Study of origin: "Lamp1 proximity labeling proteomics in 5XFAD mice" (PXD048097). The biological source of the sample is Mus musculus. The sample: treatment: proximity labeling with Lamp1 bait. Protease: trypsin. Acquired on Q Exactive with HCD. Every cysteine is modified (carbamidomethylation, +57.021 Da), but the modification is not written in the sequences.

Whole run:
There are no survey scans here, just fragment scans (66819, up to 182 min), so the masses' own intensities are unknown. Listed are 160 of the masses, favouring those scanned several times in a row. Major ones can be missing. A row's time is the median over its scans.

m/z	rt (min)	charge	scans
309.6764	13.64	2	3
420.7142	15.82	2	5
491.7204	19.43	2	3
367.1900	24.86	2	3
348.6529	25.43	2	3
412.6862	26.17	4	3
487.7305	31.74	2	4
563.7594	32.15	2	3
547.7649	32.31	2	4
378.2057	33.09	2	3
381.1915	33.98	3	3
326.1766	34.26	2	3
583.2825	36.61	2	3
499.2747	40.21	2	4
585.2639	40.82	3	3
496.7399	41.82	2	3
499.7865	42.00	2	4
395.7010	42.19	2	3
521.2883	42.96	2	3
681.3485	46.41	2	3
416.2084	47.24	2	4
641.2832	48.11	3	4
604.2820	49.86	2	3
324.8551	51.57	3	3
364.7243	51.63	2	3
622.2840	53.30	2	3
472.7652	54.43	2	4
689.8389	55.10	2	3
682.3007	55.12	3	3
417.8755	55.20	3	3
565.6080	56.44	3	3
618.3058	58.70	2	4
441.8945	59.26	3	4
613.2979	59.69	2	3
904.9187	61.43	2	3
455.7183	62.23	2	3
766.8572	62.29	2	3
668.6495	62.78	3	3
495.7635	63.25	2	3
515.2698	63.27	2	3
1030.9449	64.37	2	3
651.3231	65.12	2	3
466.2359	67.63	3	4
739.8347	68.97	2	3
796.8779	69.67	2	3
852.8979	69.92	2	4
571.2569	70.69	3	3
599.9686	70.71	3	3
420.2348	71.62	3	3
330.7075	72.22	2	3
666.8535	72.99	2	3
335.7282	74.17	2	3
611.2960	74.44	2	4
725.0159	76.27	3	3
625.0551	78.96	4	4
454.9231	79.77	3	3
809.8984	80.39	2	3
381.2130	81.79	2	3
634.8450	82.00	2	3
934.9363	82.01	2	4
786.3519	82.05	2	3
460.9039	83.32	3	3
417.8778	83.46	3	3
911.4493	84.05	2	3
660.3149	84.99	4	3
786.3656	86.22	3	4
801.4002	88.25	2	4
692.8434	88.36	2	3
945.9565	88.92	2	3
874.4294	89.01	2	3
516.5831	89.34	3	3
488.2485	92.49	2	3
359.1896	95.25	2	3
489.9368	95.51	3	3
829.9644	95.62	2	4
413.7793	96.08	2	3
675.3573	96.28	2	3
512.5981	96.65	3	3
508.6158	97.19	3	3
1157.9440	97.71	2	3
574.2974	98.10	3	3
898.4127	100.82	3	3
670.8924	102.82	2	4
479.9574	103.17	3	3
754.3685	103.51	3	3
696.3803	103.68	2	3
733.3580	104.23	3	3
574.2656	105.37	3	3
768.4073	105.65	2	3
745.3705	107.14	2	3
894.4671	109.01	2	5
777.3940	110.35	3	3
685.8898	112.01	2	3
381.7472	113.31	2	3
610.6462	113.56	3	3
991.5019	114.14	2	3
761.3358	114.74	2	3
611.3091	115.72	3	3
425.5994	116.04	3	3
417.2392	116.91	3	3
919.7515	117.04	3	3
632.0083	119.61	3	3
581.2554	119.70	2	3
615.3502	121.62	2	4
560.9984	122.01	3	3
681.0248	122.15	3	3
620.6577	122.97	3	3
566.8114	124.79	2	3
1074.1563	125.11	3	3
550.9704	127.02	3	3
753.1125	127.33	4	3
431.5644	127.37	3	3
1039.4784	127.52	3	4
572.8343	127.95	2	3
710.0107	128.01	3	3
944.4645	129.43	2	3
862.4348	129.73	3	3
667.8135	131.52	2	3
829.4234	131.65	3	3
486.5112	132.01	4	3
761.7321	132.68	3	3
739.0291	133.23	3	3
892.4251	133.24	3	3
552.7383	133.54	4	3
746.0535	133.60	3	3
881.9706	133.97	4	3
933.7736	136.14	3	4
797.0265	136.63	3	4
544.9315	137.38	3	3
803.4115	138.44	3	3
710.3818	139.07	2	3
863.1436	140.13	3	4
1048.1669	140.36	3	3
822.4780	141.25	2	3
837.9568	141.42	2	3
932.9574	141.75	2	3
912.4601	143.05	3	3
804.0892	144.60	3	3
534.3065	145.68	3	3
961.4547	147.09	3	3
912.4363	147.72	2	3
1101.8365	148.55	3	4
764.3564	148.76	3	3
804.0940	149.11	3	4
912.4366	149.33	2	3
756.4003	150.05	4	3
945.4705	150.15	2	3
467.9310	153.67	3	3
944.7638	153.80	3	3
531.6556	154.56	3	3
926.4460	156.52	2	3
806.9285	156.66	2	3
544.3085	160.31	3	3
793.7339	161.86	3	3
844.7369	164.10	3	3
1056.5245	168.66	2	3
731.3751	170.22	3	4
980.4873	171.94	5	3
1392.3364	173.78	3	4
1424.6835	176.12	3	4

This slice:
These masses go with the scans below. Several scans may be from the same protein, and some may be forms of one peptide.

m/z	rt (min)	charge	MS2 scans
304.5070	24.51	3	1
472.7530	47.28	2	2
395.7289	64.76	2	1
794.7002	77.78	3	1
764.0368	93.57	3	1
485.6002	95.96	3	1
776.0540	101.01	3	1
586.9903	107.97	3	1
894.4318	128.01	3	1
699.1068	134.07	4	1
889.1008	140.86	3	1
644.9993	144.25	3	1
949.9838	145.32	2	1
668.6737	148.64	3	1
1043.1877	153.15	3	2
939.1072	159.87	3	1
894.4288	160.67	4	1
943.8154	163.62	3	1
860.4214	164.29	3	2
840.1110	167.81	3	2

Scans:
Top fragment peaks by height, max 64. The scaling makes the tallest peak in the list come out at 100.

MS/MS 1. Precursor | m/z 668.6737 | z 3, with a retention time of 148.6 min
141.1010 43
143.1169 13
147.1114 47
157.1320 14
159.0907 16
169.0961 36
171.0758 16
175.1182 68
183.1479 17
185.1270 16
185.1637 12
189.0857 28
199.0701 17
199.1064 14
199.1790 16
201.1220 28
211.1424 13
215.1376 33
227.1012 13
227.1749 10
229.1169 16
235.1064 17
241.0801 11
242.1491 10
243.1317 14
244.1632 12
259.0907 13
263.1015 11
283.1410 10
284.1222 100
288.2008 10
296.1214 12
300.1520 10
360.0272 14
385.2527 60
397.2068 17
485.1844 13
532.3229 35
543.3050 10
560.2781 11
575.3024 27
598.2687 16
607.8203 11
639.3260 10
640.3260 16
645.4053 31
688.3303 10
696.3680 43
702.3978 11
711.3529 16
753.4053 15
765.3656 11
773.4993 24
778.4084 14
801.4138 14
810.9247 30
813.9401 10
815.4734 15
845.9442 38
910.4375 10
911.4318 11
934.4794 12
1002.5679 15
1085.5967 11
Assigned peaks:
ion	m/z
y1	175.1182
a2	189.0857
b2-H2O	199.0701
int. PAD	284.1222
y2	288.2008
b3-H2O	296.1214
int. ADL	300.1520
y3	385.2527
int. PADL	397.2068
y4	532.3229
y9-CH4SO++	543.3050
y9++	575.3024
y5	645.4053
y11++	696.3680
y6	773.4993
y13-H2O++	801.4138
y14-CH4SO++	813.9401
y14++	845.9442
y8	1002.5679
Interpretation: ESPADLLEM[+15.9949]NDKLFPLR (confidence 99%)

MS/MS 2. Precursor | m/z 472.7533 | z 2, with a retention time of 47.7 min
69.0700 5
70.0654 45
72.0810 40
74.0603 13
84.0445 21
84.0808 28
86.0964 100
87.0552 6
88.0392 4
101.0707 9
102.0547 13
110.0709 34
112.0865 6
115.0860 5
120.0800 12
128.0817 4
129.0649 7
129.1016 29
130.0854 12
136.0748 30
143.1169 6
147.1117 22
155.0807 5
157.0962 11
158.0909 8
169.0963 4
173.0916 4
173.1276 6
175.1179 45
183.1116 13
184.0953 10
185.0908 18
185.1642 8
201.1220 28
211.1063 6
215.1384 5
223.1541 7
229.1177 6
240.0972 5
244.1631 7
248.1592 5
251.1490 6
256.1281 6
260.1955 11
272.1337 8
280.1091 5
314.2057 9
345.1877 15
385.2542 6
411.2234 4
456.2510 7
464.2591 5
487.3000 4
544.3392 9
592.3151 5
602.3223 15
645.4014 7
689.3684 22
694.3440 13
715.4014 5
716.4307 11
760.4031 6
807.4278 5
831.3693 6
Assigned peaks:
ion	m/z
imm. P	70.0654
imm. Q-NH3	84.0445
imm. Q	101.0707
imm. R-NH3	112.0865
imm. F	120.0800
a2	157.0962
y1-NH3	158.0909
y1	175.1179
b2	185.0908
b3	256.1281
y6++	345.1877
y4	464.2591
y5	592.3151
y6	689.3684
y7	760.4031
Interpretation: SPAPQAAFR (confidence 99%)

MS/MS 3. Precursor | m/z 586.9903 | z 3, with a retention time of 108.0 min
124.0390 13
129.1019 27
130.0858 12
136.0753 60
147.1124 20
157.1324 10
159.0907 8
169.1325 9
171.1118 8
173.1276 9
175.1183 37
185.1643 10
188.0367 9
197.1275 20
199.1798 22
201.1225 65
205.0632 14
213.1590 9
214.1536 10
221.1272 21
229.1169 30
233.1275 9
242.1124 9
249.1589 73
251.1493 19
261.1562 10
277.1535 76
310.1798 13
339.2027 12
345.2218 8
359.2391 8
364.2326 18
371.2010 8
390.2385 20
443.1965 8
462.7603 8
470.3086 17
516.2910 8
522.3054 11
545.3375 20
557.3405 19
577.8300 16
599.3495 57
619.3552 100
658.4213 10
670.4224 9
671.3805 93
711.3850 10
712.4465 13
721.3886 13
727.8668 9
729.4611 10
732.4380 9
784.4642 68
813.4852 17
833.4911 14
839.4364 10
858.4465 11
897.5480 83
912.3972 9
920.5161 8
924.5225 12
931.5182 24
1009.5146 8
Assigned peaks:
ion	m/z
imm. Y	136.0753
y1	175.1183
b2	251.1493
y5++	310.1798
y3	359.2391
b3	364.2326
y4	522.3054
y5	619.3552
b6	711.3850
b13-NH3++	727.8668
y6	732.4380
y7	833.4911
b7	839.4364
y8	920.5161
b9-H2O	1009.5146
Interpretation: IHLISM[+15.9949]QSTIPYALR (confidence 99%)

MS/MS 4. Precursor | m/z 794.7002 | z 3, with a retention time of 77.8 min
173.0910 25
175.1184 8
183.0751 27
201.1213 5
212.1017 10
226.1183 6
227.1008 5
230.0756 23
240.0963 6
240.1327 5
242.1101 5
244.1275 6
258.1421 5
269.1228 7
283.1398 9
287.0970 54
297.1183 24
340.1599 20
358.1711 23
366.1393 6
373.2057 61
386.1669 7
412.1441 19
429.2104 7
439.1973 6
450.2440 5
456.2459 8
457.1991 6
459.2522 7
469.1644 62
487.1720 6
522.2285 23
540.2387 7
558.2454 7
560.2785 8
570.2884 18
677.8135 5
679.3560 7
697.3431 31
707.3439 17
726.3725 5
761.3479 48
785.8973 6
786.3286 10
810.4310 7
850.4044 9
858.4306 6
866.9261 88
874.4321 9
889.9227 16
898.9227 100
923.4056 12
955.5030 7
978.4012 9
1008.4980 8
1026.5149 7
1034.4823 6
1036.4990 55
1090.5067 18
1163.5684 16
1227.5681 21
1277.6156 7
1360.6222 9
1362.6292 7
Assigned peaks:
ion	m/z
a2	173.0910
b2-H2O	183.0751
int. PE	227.1008
int. GGN[+0.9840]	230.0756
b3-H2O	240.0963
y2-H2O	258.1421
int. GGN[+0.9840]G	287.0970
b4-H2O	297.1183
y3	373.2057
b5-H2O	412.1441
y8-NH3++	429.2104
y4-CH4SO	456.2459
b6-H2O	469.1644
b6	487.1720
int. PGSSQL	570.2884
y7	761.3479
y8-CH4SO	810.4310
y16++	850.4044
y17-CH4SO++	866.9261
y8	874.4321
y17-H2O++	889.9227
y17++	898.9227
b20-NH3++	923.4056
y20++	1034.4823
y10	1090.5067
y11-CH4SO	1163.5684
y11	1227.5681
Interpretation: EAGGN[+0.9840]GVPGSSQLHSELPGSM[+15.9949]PEK (confidence 90%)

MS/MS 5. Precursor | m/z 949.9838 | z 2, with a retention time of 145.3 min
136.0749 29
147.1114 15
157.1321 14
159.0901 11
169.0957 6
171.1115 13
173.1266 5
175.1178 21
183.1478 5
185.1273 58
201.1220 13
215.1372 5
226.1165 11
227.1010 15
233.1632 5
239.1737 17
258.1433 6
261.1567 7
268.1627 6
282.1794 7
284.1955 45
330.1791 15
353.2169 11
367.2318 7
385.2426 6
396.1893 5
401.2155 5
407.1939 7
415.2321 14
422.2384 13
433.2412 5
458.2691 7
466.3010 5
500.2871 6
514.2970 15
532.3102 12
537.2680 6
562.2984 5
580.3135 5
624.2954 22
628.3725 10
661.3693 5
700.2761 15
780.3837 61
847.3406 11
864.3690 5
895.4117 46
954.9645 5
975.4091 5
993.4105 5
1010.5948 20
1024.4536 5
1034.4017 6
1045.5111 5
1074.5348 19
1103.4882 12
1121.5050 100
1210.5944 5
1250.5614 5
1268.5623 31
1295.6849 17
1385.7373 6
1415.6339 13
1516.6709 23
Assigned peaks:
ion	m/z
y1	147.1114
a2	157.1321
int. AV	171.1115
int. VT-CO	173.1266
b2	185.1273
int. VT	201.1220
int. PE	227.1010
y2-NH3	258.1433
b3	284.1955
int. TFF	396.1893
y3	422.2384
b5-H2O	466.3010
y4	537.2680
y5	624.2954
y7	780.3837
y8	895.4117
y9	1024.4536
y10-H2O	1103.4882
y10	1121.5050
y11-H2O	1250.5614
y11	1268.5623
y12	1415.6339
Interpretation: IAVVTFFPEN[+0.9840]GVSDFQK (confidence 99%)

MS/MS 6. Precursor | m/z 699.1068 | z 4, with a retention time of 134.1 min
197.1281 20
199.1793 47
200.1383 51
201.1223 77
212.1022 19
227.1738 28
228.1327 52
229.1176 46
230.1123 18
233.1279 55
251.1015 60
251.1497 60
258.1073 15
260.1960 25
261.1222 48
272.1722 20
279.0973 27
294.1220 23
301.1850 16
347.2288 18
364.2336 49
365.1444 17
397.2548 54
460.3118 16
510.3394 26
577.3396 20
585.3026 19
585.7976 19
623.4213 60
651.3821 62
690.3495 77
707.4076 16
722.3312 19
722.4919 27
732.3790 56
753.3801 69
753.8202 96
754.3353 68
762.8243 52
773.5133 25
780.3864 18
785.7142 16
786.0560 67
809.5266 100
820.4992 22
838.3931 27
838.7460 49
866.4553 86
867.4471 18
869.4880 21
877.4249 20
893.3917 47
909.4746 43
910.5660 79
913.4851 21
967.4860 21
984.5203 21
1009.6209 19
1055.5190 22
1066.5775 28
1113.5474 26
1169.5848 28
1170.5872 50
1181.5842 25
Assigned peaks:
ion	m/z
y2	260.1960
int. ILH	364.2336
y3	397.2548
y4	510.3394
y5	623.4213
y6	722.4919
b13-H2O++	753.8202
b6-H2O	754.3353
b13++	762.8243
y7	809.5266
y16-H2O++	869.4880
y8	910.5660
y9	1009.6209
Interpretation: M[+15.9949]PWQNVEHVGDQSPYVTSVILHIK (confidence 90%)

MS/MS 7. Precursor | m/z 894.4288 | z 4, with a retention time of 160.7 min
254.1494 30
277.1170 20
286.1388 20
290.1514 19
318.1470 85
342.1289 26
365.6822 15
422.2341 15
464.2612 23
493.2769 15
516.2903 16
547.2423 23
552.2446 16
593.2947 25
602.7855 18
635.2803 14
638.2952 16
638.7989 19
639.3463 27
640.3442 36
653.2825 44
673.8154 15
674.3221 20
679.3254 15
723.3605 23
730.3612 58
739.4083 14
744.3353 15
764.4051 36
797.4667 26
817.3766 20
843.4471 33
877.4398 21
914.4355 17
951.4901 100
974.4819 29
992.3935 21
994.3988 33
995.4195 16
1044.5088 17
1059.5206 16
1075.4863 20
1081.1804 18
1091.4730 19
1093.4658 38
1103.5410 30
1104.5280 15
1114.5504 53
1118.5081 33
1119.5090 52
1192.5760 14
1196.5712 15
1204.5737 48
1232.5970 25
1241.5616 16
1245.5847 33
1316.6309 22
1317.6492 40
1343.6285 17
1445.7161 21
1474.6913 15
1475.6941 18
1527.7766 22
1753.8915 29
Assigned peaks:
ion	m/z
b3-CH4SO	254.1494
a3	290.1514
b3	318.1470
int. DPE	342.1289
y6++	365.6822
y7++	422.2341
y4	464.2612
y5	593.2947
y10++	602.7855
y6	730.3612
y13++	764.4051
b7-H2O	817.3766
y7	843.4471
y15++	877.4398
y8	974.4819
y9	1103.5410
b10	1192.5760
y10	1204.5737
y11	1317.6492
y13	1527.7766
y15	1753.8915
Interpretation: M[+15.9949]AVQFELEDLNM[+15.9949]RPDPEPLLTEMIHEAAFR (confidence 90%)

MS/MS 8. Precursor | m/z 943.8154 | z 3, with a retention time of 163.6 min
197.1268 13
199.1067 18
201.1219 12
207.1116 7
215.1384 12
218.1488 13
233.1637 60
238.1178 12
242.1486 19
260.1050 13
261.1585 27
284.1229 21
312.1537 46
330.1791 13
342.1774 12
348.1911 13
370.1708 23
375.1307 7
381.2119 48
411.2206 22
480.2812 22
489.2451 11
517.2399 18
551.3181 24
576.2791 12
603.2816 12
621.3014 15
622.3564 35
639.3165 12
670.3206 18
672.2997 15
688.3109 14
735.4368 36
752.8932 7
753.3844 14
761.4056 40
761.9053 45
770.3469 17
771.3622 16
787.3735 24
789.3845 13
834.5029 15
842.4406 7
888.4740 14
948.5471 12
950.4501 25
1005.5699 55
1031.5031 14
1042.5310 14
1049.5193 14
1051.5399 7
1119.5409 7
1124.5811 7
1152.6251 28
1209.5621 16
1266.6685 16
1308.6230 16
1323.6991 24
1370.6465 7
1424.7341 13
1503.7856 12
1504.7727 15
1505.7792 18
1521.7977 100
Assigned peaks:
ion	m/z
int. PV	197.1268
int. PT	199.1067
y2-NH3	201.1219
y2	218.1488
a2	233.1637
int. AAV	242.1486
int. VC	260.1050
b2	261.1585
int. PVD	312.1537
b3-H2O	330.1791
b3	348.1911
int. PTGN	370.1708
int. DVC	375.1307
y3	381.2119
int. PVDV	411.2206
y4	480.2812
int. PTGNF	517.2399
y5	551.3181
b6-H2O	621.3014
y6	622.3564
b6	639.3165
int. PVDVCV	670.3206
y7	735.4368
y15-NH3++	752.8932
y15++	761.4056
y15++ M+1	761.9053
y8	834.5029
y9	948.5471
b9	950.4501
y10	1005.5699
b10-H2O	1031.5031
b10	1049.5193
y11	1152.6251
b11	1209.5621
y12	1266.6685
b12	1308.6230
y13	1323.6991
y14	1424.7341
y15-H2O	1503.7856
y15-NH3	1504.7727
y15-NH3 M+1	1505.7792
y15	1521.7977
Interpretation: FISFGSPVDVCVPTGNFGNVLAAVYAK (confidence 99%)

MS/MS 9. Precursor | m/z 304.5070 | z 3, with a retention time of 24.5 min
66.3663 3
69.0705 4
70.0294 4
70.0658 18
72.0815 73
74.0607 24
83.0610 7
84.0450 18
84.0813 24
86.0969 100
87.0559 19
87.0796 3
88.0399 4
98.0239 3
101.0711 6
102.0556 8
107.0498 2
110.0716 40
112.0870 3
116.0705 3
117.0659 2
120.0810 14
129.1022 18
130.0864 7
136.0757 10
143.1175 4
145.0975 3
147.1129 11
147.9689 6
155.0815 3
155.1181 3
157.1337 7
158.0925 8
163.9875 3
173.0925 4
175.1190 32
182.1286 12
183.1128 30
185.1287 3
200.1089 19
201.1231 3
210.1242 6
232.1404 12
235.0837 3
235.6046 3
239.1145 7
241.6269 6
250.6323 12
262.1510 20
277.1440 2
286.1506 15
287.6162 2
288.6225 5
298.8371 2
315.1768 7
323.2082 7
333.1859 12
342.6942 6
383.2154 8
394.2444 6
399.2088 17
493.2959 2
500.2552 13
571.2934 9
Assigned peaks:
ion	m/z
imm. V	72.0815
imm. T	74.0607
imm. Q-NH3	84.0450
imm. L/I	86.0969
a1	101.0711
imm. H	110.0716
imm. R-NH3	112.0870
int. AT-CO	145.0975
int. AT-H2O	155.0815
int. LA-CO	157.1337
y1-NH3	158.0925
int. AT	173.0925
y1	175.1190
int. LA	185.1287
y3++	200.1089
b2-H2O	210.1242
int. TH	239.1145
y4-H2O++	241.6269
y4++	250.6323
y2	262.1510
y5-H2O++	277.1440
y5++	286.1506
b3-H2O	323.2082
y6++	342.6942
b4-H2O	394.2444
y3	399.2088
y4	500.2552
y5	571.2934
Interpretation: QVLATHSR (confidence 99%)

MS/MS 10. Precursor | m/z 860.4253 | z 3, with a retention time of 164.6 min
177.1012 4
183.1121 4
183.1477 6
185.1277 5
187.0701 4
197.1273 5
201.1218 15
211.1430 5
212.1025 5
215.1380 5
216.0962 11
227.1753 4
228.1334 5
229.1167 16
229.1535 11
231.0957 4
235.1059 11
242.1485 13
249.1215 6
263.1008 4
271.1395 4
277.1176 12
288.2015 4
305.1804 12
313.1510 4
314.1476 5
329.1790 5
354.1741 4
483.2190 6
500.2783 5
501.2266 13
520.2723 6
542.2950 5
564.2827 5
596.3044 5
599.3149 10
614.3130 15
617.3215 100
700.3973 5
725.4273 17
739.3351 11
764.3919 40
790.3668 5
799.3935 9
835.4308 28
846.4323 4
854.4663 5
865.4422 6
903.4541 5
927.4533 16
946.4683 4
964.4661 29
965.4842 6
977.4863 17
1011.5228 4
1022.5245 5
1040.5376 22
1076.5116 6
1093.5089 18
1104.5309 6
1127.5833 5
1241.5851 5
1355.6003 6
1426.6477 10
Assigned peaks:
ion	m/z
int. LA	185.1277
int. AD	187.0701
int. SQ	216.0962
int. IL	227.1753
int. TE	231.0957
int. DF-CO	235.1059
int. QI	242.1485
int. FE-CO	249.1215
int. DF	263.1008
b3	271.1395
int. FE	277.1176
y3	305.1804
int. PSQ	313.1510
int. GQQ	314.1476
b4-H2O	354.1741
b5-H2O	483.2190
b5	501.2266
y5	520.2723
b6-H2O	596.3044
y6-H2O	599.3149
b6	614.3130
y6	617.3215
y7	764.3919
b8	799.3935
y8	835.4308
b9	927.4533
y9-H2O	946.4683
y9	964.4661
b10-H2O	1022.5245
b10	1040.5376
y10	1093.5089
y20++	1104.5309
y12	1355.6003
y13	1426.6477
Interpretation: AAQTELGQQILADFEEAFPSQGTK (confidence 99%)

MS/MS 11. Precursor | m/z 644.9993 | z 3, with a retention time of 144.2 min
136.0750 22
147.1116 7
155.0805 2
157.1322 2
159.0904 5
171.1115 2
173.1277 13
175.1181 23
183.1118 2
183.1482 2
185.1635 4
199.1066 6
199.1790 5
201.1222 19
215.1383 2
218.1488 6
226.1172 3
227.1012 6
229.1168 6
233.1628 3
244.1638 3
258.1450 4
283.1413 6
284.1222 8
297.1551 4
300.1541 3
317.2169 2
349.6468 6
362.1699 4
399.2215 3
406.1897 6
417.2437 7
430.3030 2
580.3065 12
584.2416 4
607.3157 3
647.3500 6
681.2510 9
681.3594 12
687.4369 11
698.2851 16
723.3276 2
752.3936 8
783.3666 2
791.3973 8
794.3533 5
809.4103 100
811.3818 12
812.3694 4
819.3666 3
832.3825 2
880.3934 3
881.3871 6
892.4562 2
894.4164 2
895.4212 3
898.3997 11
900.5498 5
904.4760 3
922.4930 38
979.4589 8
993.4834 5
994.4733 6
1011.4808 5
Assigned peaks:
ion	m/z
imm. Y	136.0750
int. PG	155.0805
imm. W	159.0904
int. IG	171.1115
a2	173.1277
y1	175.1181
b2-H2O	183.1118
b2	201.1222
int. PGE	284.1222
y3	417.2437
y4	580.3065
int. PGEWN	584.2416
y5	681.3594
int. PGEWNN	698.2851
y6	752.3936
y7-H2O	791.3973
y7	809.4103
b8-H2O	880.3934
b8	898.3997
y8-H2O	904.4760
y8	922.4930
b9	1011.4808
Interpretation: LSPGEWNNLIGATYIER (confidence 99%)

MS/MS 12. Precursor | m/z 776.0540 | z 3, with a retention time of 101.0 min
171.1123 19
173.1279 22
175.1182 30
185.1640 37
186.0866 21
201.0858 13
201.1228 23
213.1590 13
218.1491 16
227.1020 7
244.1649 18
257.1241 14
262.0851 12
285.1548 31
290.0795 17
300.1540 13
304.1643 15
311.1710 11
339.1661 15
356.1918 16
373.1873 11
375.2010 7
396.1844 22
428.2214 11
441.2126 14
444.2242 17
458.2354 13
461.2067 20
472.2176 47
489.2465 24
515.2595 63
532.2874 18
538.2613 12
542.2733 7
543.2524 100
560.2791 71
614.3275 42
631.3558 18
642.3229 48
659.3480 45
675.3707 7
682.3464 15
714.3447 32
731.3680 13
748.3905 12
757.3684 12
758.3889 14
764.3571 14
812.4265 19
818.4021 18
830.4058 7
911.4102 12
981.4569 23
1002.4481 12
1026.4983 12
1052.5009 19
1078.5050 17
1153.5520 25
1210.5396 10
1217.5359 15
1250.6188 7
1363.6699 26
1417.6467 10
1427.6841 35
Assigned peaks:
ion	m/z
a2	185.1640
y2-NH3	201.1228
b2	213.1590
y2	218.1491
b3	373.1873
y6	675.3707
y12-CH4SO++	682.3464
y12++	714.3447
y7	812.4265
y12	1427.6841
Interpretation: LVCEGQVLPEM[+15.9949]EIHLQTDAK (confidence 40%) / none of these (confidence 60%)

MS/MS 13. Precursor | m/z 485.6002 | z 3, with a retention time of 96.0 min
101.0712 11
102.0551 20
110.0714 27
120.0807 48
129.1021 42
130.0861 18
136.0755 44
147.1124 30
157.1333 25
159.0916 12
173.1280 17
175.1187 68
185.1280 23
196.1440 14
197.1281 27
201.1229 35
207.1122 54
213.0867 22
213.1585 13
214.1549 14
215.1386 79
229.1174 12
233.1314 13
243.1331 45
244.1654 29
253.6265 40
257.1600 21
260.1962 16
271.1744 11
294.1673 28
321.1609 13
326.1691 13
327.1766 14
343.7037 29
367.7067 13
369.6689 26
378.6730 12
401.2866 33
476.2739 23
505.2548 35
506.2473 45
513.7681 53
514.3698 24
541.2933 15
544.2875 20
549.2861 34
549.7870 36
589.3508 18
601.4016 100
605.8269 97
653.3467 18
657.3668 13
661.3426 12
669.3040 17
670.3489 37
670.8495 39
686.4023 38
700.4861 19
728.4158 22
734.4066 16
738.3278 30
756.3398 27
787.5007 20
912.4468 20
Assigned peaks:
ion	m/z
imm. E	102.0551
imm. H	110.0714
y1	175.1187
b2-CH4SO	197.1281
a2	233.1314
y2-NH3	271.1744
y5++	327.1766
y9++	541.2933
y5	653.3467
Interpretation: M[+15.9949]IISELVHNNLR (confidence 85%) / none of these (confidence 15%)
Probable co-eluting peptide: RHPDYSVSLLLR (3+, m/z 485.94): b2 294.1673, y3 401.2866, b4 506.2473, y4 514.3698, y5 601.4016, b6 756.3398, y7 787.5007

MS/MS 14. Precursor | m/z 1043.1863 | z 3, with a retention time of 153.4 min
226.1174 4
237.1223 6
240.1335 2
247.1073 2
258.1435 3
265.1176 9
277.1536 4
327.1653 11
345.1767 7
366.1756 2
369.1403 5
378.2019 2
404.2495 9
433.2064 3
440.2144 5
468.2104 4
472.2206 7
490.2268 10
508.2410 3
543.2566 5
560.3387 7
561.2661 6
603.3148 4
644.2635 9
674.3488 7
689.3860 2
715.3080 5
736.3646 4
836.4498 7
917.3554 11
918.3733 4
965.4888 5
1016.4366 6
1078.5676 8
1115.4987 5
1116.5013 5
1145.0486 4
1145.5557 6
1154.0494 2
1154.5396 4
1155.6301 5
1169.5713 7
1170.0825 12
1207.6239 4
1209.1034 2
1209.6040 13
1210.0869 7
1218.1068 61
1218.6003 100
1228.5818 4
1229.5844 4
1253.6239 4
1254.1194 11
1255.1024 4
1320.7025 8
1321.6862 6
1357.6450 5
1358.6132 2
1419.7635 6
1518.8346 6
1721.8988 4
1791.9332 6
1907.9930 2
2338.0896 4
Assigned peaks:
ion	m/z
b3-H2O	226.1174
int. TY-CO	237.1223
int. TY-H2O	247.1073
y2-H2O	258.1435
int. TY	265.1176
int. YI	277.1536
b4-H2O	327.1653
b4	345.1767
int. PPGN	366.1756
int. TYI	378.2019
y3	404.2495
int. FEGV	433.2064
b5-H2O	490.2268
b5	508.2410
y5	560.3387
b6-H2O	603.3148
int. PPGNYD	644.2635
b7-H2O	674.3488
y6	689.3860
y7	836.4498
y8	965.4888
y9	1078.5676
y21++	1169.5713
y21++ M+1	1170.0825
y10	1207.6239
y22-H2O++	1209.1034
y22-NH3++	1209.6040
y22++	1218.1068
y22++ M+1	1218.6003
y23++	1253.6239
y23++ M+1	1254.1194
y11	1320.7025
y12	1419.7635
y13	1518.8346
y16	1791.9332
Interpretation: GSVTYIAPPGNYDASDVVLELEFEGVKEK selected as M+1 (confidence 85%) / GSVTYIAPPGN[+0.9840]YDASDVVLELEFEGVKEK (confidence 5%)
Either deamidation, or the instrument picked a heavier isotope.

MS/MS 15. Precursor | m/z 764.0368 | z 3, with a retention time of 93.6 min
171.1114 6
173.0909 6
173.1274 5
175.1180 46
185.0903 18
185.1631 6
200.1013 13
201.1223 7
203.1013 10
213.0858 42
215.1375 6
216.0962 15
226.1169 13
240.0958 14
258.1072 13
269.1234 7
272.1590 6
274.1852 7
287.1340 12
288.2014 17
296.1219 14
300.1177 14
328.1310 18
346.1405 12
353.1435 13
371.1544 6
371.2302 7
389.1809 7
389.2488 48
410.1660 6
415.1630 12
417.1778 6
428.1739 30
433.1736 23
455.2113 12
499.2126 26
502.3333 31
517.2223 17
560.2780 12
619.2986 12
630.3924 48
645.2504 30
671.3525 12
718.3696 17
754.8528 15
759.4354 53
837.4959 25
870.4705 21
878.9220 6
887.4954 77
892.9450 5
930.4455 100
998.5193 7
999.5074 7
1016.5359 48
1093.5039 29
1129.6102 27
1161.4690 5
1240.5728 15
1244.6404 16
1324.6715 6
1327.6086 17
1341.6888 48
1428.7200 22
Assigned peaks:
ion	m/z
y1	175.1180
int. SP	185.0903
a2	203.1013
b2-H2O	213.0858
int. LT	215.1375
int. TGG	216.0962
int. GAP	226.1169
int. EQ-H2O	240.0958
int. EQ	258.1072
int. TGGA	287.1340
y2	288.2014
int. SPD	300.1177
int. PTM[+15.9949]-H2O	328.1310
int. PTM[+15.9949]	346.1405
b4-H2O	371.1544
y3	389.2488
int. APTM[+15.9949]	417.1778
b5-H2O	428.1739
int. PTM[+15.9949]S	433.1736
int. PDLE	455.2113
b6-H2O	499.2126
y4	502.3333
b6	517.2223
y5	630.3924
int. PTM[+15.9949]SPD	645.2504
y11++	671.3525
y6	759.4354
y7-NH3	870.4705
y15-NH3++	878.9220
y7	887.4954
y8-H2O	998.5193
y8-NH3	999.5074
y8	1016.5359
y9	1129.6102
b12	1161.4690
y10	1244.6404
y11-NH3	1324.6715
y11	1341.6888
y12	1428.7200
Interpretation: ETTGGAPTM[+15.9949]SPDLEQEQLTIR (confidence 99%)

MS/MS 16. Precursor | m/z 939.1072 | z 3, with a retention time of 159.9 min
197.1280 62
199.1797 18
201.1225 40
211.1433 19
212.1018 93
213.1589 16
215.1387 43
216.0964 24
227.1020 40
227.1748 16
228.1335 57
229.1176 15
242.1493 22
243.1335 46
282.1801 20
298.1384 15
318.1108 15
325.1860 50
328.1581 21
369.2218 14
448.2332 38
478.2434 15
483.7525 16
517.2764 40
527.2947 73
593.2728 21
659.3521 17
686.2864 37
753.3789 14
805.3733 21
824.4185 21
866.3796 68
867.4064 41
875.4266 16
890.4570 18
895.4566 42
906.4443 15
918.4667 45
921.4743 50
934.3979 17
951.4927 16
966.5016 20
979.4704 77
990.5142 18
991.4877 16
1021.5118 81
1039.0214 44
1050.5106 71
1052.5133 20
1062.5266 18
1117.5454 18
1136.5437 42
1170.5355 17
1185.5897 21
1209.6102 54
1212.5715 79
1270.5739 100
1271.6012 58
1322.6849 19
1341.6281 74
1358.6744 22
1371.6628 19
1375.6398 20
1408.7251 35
Assigned peaks:
ion	m/z
int. VAG	228.1335
int. AIP	282.1801
int. PEA	298.1384
int. AMD	318.1108
b9++	448.2332
y4	478.2434
b10++	483.7525
b5	527.2947
y5	593.2728
b7	753.3789
b8	824.4185
y7	866.3796
b9	895.4566
b10	966.5016
y8	979.4704
y9	1050.5106
b12	1212.5715
y11	1270.5739
y12	1341.6281
b13	1375.6398
Interpretation: RGEAIPEAAAMDYVAGYALCLDMTAR (confidence 90%)

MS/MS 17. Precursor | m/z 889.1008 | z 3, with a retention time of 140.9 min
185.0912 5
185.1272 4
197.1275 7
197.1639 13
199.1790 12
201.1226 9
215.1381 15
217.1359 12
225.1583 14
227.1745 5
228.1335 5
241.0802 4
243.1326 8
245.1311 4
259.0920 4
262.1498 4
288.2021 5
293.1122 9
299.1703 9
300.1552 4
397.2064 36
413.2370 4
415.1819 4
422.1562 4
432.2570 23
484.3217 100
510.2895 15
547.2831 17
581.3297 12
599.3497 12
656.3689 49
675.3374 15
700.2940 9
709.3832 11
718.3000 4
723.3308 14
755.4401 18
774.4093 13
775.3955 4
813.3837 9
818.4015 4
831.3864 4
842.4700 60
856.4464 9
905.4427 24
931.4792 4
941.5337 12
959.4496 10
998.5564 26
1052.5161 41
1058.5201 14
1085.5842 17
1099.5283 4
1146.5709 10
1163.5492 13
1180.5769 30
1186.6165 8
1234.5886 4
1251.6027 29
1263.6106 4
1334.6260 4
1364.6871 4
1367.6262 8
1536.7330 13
Assigned peaks:
ion	m/z
int. PV	197.1275
a2	215.1381
int. QV	228.1335
int. EE-H2O	241.0802
b2	243.1326
int. EE	259.0920
y2	288.2021
int. YE	293.1122
b3	300.1552
b4	415.1819
int. YEE	422.1562
y4	484.3217
y5-H2O	581.3297
y5	599.3497
y6	656.3689
b7-H2O	700.2940
b7	718.3000
y7	755.4401
b8-H2O	813.3837
b8	831.3864
y8	842.4700
y9	941.5337
b9	959.4496
y10	998.5564
b10	1058.5201
y11	1085.5842
Interpretation: LEGDMATIQVYEETSGVSVGDPVLR (confidence 90%)

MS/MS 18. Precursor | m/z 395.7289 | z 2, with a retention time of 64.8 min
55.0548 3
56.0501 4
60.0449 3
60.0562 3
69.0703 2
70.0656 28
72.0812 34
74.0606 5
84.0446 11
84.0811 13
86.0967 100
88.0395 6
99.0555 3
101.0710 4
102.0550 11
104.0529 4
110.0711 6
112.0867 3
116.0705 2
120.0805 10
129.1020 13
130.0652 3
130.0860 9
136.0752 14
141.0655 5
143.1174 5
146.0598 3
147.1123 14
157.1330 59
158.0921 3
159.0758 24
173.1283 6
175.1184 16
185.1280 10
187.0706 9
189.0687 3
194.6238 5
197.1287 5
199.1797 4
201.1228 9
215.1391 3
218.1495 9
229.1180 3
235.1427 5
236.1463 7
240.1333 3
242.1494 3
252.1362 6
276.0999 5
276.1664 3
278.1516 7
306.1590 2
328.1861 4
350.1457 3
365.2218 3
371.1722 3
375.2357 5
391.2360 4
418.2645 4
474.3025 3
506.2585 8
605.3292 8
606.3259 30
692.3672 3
Assigned peaks:
ion	m/z
imm. S	60.0449
imm. K-NH3	84.0811
imm. L/I	86.0967
imm. M	104.0529
y1-H2O	129.1020
y1-NH3	130.0860
y1	147.1123
a2	157.1330
b2	185.1280
int. GM	189.0687
y2-NH3	201.1228
y2	218.1495
b3	242.1494
int. GMS	276.0999
y4	418.2645
y6	606.3259
Interpretation: AIGMSLAK (confidence 99%)

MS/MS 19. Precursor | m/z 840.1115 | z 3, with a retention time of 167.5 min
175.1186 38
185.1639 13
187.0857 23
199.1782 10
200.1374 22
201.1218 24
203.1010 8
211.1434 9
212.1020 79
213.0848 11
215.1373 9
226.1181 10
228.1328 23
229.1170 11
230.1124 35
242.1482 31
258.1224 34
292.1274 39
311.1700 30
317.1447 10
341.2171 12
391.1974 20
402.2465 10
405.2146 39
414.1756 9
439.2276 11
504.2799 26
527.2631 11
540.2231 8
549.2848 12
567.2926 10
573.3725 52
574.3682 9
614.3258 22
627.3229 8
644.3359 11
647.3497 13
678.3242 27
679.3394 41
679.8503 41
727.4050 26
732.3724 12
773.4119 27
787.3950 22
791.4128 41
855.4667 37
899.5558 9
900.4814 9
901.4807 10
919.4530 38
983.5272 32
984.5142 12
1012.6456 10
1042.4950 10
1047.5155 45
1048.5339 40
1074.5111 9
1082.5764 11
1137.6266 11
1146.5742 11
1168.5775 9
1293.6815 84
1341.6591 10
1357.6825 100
Assigned peaks:
ion	m/z
y1	175.1186
b2	258.1224
int. PNV	311.1700
int. VYQ	391.1974
y3	402.2465
int. YQL	405.2146
b4-H2O	414.1756
int. PNVQ	439.2276
int. IVYQ	504.2799
b5-H2O	527.2631
y4	549.2848
y5-CH4SO	614.3258
b6	644.3359
y11-CH4SO++	647.3497
y5	678.3242
y11++	679.3394
y6-CH4SO	727.4050
y6-H2O	773.4119
y6	791.4128
y7-CH4SO	855.4667
y7	919.4530
y8-CH4SO	983.5272
y8	1047.5155
b9	1048.5339
y9	1146.5742
y11-CH4SO	1293.6815
y11	1357.6825
Interpretation: AWSSIVYQLIPNVQQLEM[+15.9949]NLR (confidence 99%)

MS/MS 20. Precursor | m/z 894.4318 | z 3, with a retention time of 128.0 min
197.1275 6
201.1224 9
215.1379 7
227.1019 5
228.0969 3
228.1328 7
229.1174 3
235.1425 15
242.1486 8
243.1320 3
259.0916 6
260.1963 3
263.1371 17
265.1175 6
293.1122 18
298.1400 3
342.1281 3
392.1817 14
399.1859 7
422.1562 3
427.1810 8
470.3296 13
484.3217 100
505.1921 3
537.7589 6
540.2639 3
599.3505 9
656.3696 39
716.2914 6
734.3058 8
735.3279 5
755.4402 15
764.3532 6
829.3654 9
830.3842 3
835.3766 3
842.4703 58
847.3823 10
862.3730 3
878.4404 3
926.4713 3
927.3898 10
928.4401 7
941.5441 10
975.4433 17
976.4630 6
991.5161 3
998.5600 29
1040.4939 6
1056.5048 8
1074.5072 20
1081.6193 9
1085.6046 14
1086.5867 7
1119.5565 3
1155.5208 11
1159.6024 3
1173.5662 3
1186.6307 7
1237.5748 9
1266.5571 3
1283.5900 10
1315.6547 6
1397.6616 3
Against scan 17, the neutral mass is about 15.99 Da heavier. Recurring here: scan 17's y4, y5, y6, y7, y8, y9, y10 and y11. Shifted by that mass: that scan's b7 to 734.3058, b8 to 847.3823, b9 to 975.4433, b10 to 1074.5072.
Assigned peaks:
ion	m/z
int. PV	197.1275
a2	215.1379
int. QV	228.1328
int. VY-CO	235.1425
int. IQ	242.1486
b2	243.1320
int. EE	259.0916
int. VY	263.1371
int. YE-CO	265.1175
int. YE	293.1122
int. VYE	392.1817
int. YEE	422.1562
y4	484.3217
y5	599.3505
y6	656.3696
b7-H2O	716.2914
b7	734.3058
y7	755.4402
b8-H2O	829.3654
y8	842.4703
b8	847.3823
y9	941.5441
b9	975.4433
y10	998.5600
b10-H2O	1056.5048
b10	1074.5072
y11	1085.6046
y12	1186.6307
b11	1237.5748
Interpretation: LEGDM[+15.9949]ATIQVYEETSGVSVGDPVLR (confidence 90%)

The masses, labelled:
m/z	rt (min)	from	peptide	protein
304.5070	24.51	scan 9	QVLATHSR	Pmpca
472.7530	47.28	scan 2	SPAPQAAFR	Shank2
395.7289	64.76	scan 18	AIGMSLAK	Auh
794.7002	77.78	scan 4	EAGGN[+0.9840]GVPGSSQLHSELPGSM[+15.9949]PEK	Rtn3
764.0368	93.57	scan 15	ETTGGAPTM[+15.9949]SPDLEQEQLTIR	Rtn3
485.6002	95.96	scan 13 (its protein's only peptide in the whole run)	M[+15.9949]IISELVHNNLR	Adgrl1 (or a close relative) (rests on one peptide)
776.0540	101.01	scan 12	LVCEGQVLPEM[+15.9949]EIHLQTDAK (only a guess)	Trap1, if the peptide is right
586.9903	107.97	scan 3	IHLISM[+15.9949]QSTIPYALR	Fgg
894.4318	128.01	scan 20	LEGDM[+15.9949]ATIQVYEETSGVSVGDPVLR	Atp6v1a
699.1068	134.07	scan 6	M[+15.9949]PWQNVEHVGDQSPYVTSVILHIK	Vps53
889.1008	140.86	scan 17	LEGDMATIQVYEETSGVSVGDPVLR	Atp6v1a
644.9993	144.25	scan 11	LSPGEWNNLIGATYIER	Thnsl1
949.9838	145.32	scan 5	IAVVTFFPEN[+0.9840]GVSDFQK	Thnsl1
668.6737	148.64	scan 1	ESPADLLEM[+15.9949]NDKLFPLR	Rtn3
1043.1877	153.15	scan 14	GSVTYIAPPGNYDASDVVLELEFEGVKEK selected as M+1	Atp6v1a
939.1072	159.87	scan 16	RGEAIPEAAAMDYVAGYALCLDMTAR	Fahd1
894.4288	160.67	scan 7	M[+15.9949]AVQFELEDLNM[+15.9949]RPDPEPLLTEMIHEAAFR	Pmpca
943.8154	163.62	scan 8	FISFGSPVDVCVPTGNFGNVLAAVYAK	Thnsl1
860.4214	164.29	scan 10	AAQTELGQQILADFEEAFPSQGTK	Vps53
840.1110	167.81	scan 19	AWSSIVYQLIPNVQQLEM[+15.9949]NLR	Rraga (or a close relative)

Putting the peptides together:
- Scans 1, 4 and 15: 3 peptides of Reticulon-3 (Rtn3, Q9ES97). These scans cover residues 269-285, 410-433 and 664-684 of its 964 residues.
- Scans 5, 8 and 11: 3 peptides of Threonine synthase-like 1 (Thnsl1, Q8BH55). These scans cover residues 275-291, 401-417 and 495-521 of its 747 residues.
- Scans 6 and 10: 2 peptides of Vacuolar protein sorting-associated protein 53 homolog (Vps53, Q8CCB4). These scans cover residues 206-229 and 623-646 of its 832 residues.
- Scans 7 and 9: 2 peptides of Mitochondrial-processing peptidase subunit alpha (Pmpca, Q9DC61). These scans cover residues 185-214 and 451-458 of its 524 residues.
- Scans 14, 17 and 20: 2 peptides of V-type proton ATPase catalytic subunit A (Atp6v1a, P50516). These scans cover residues 57-81 and 174-202 of its 617 residues.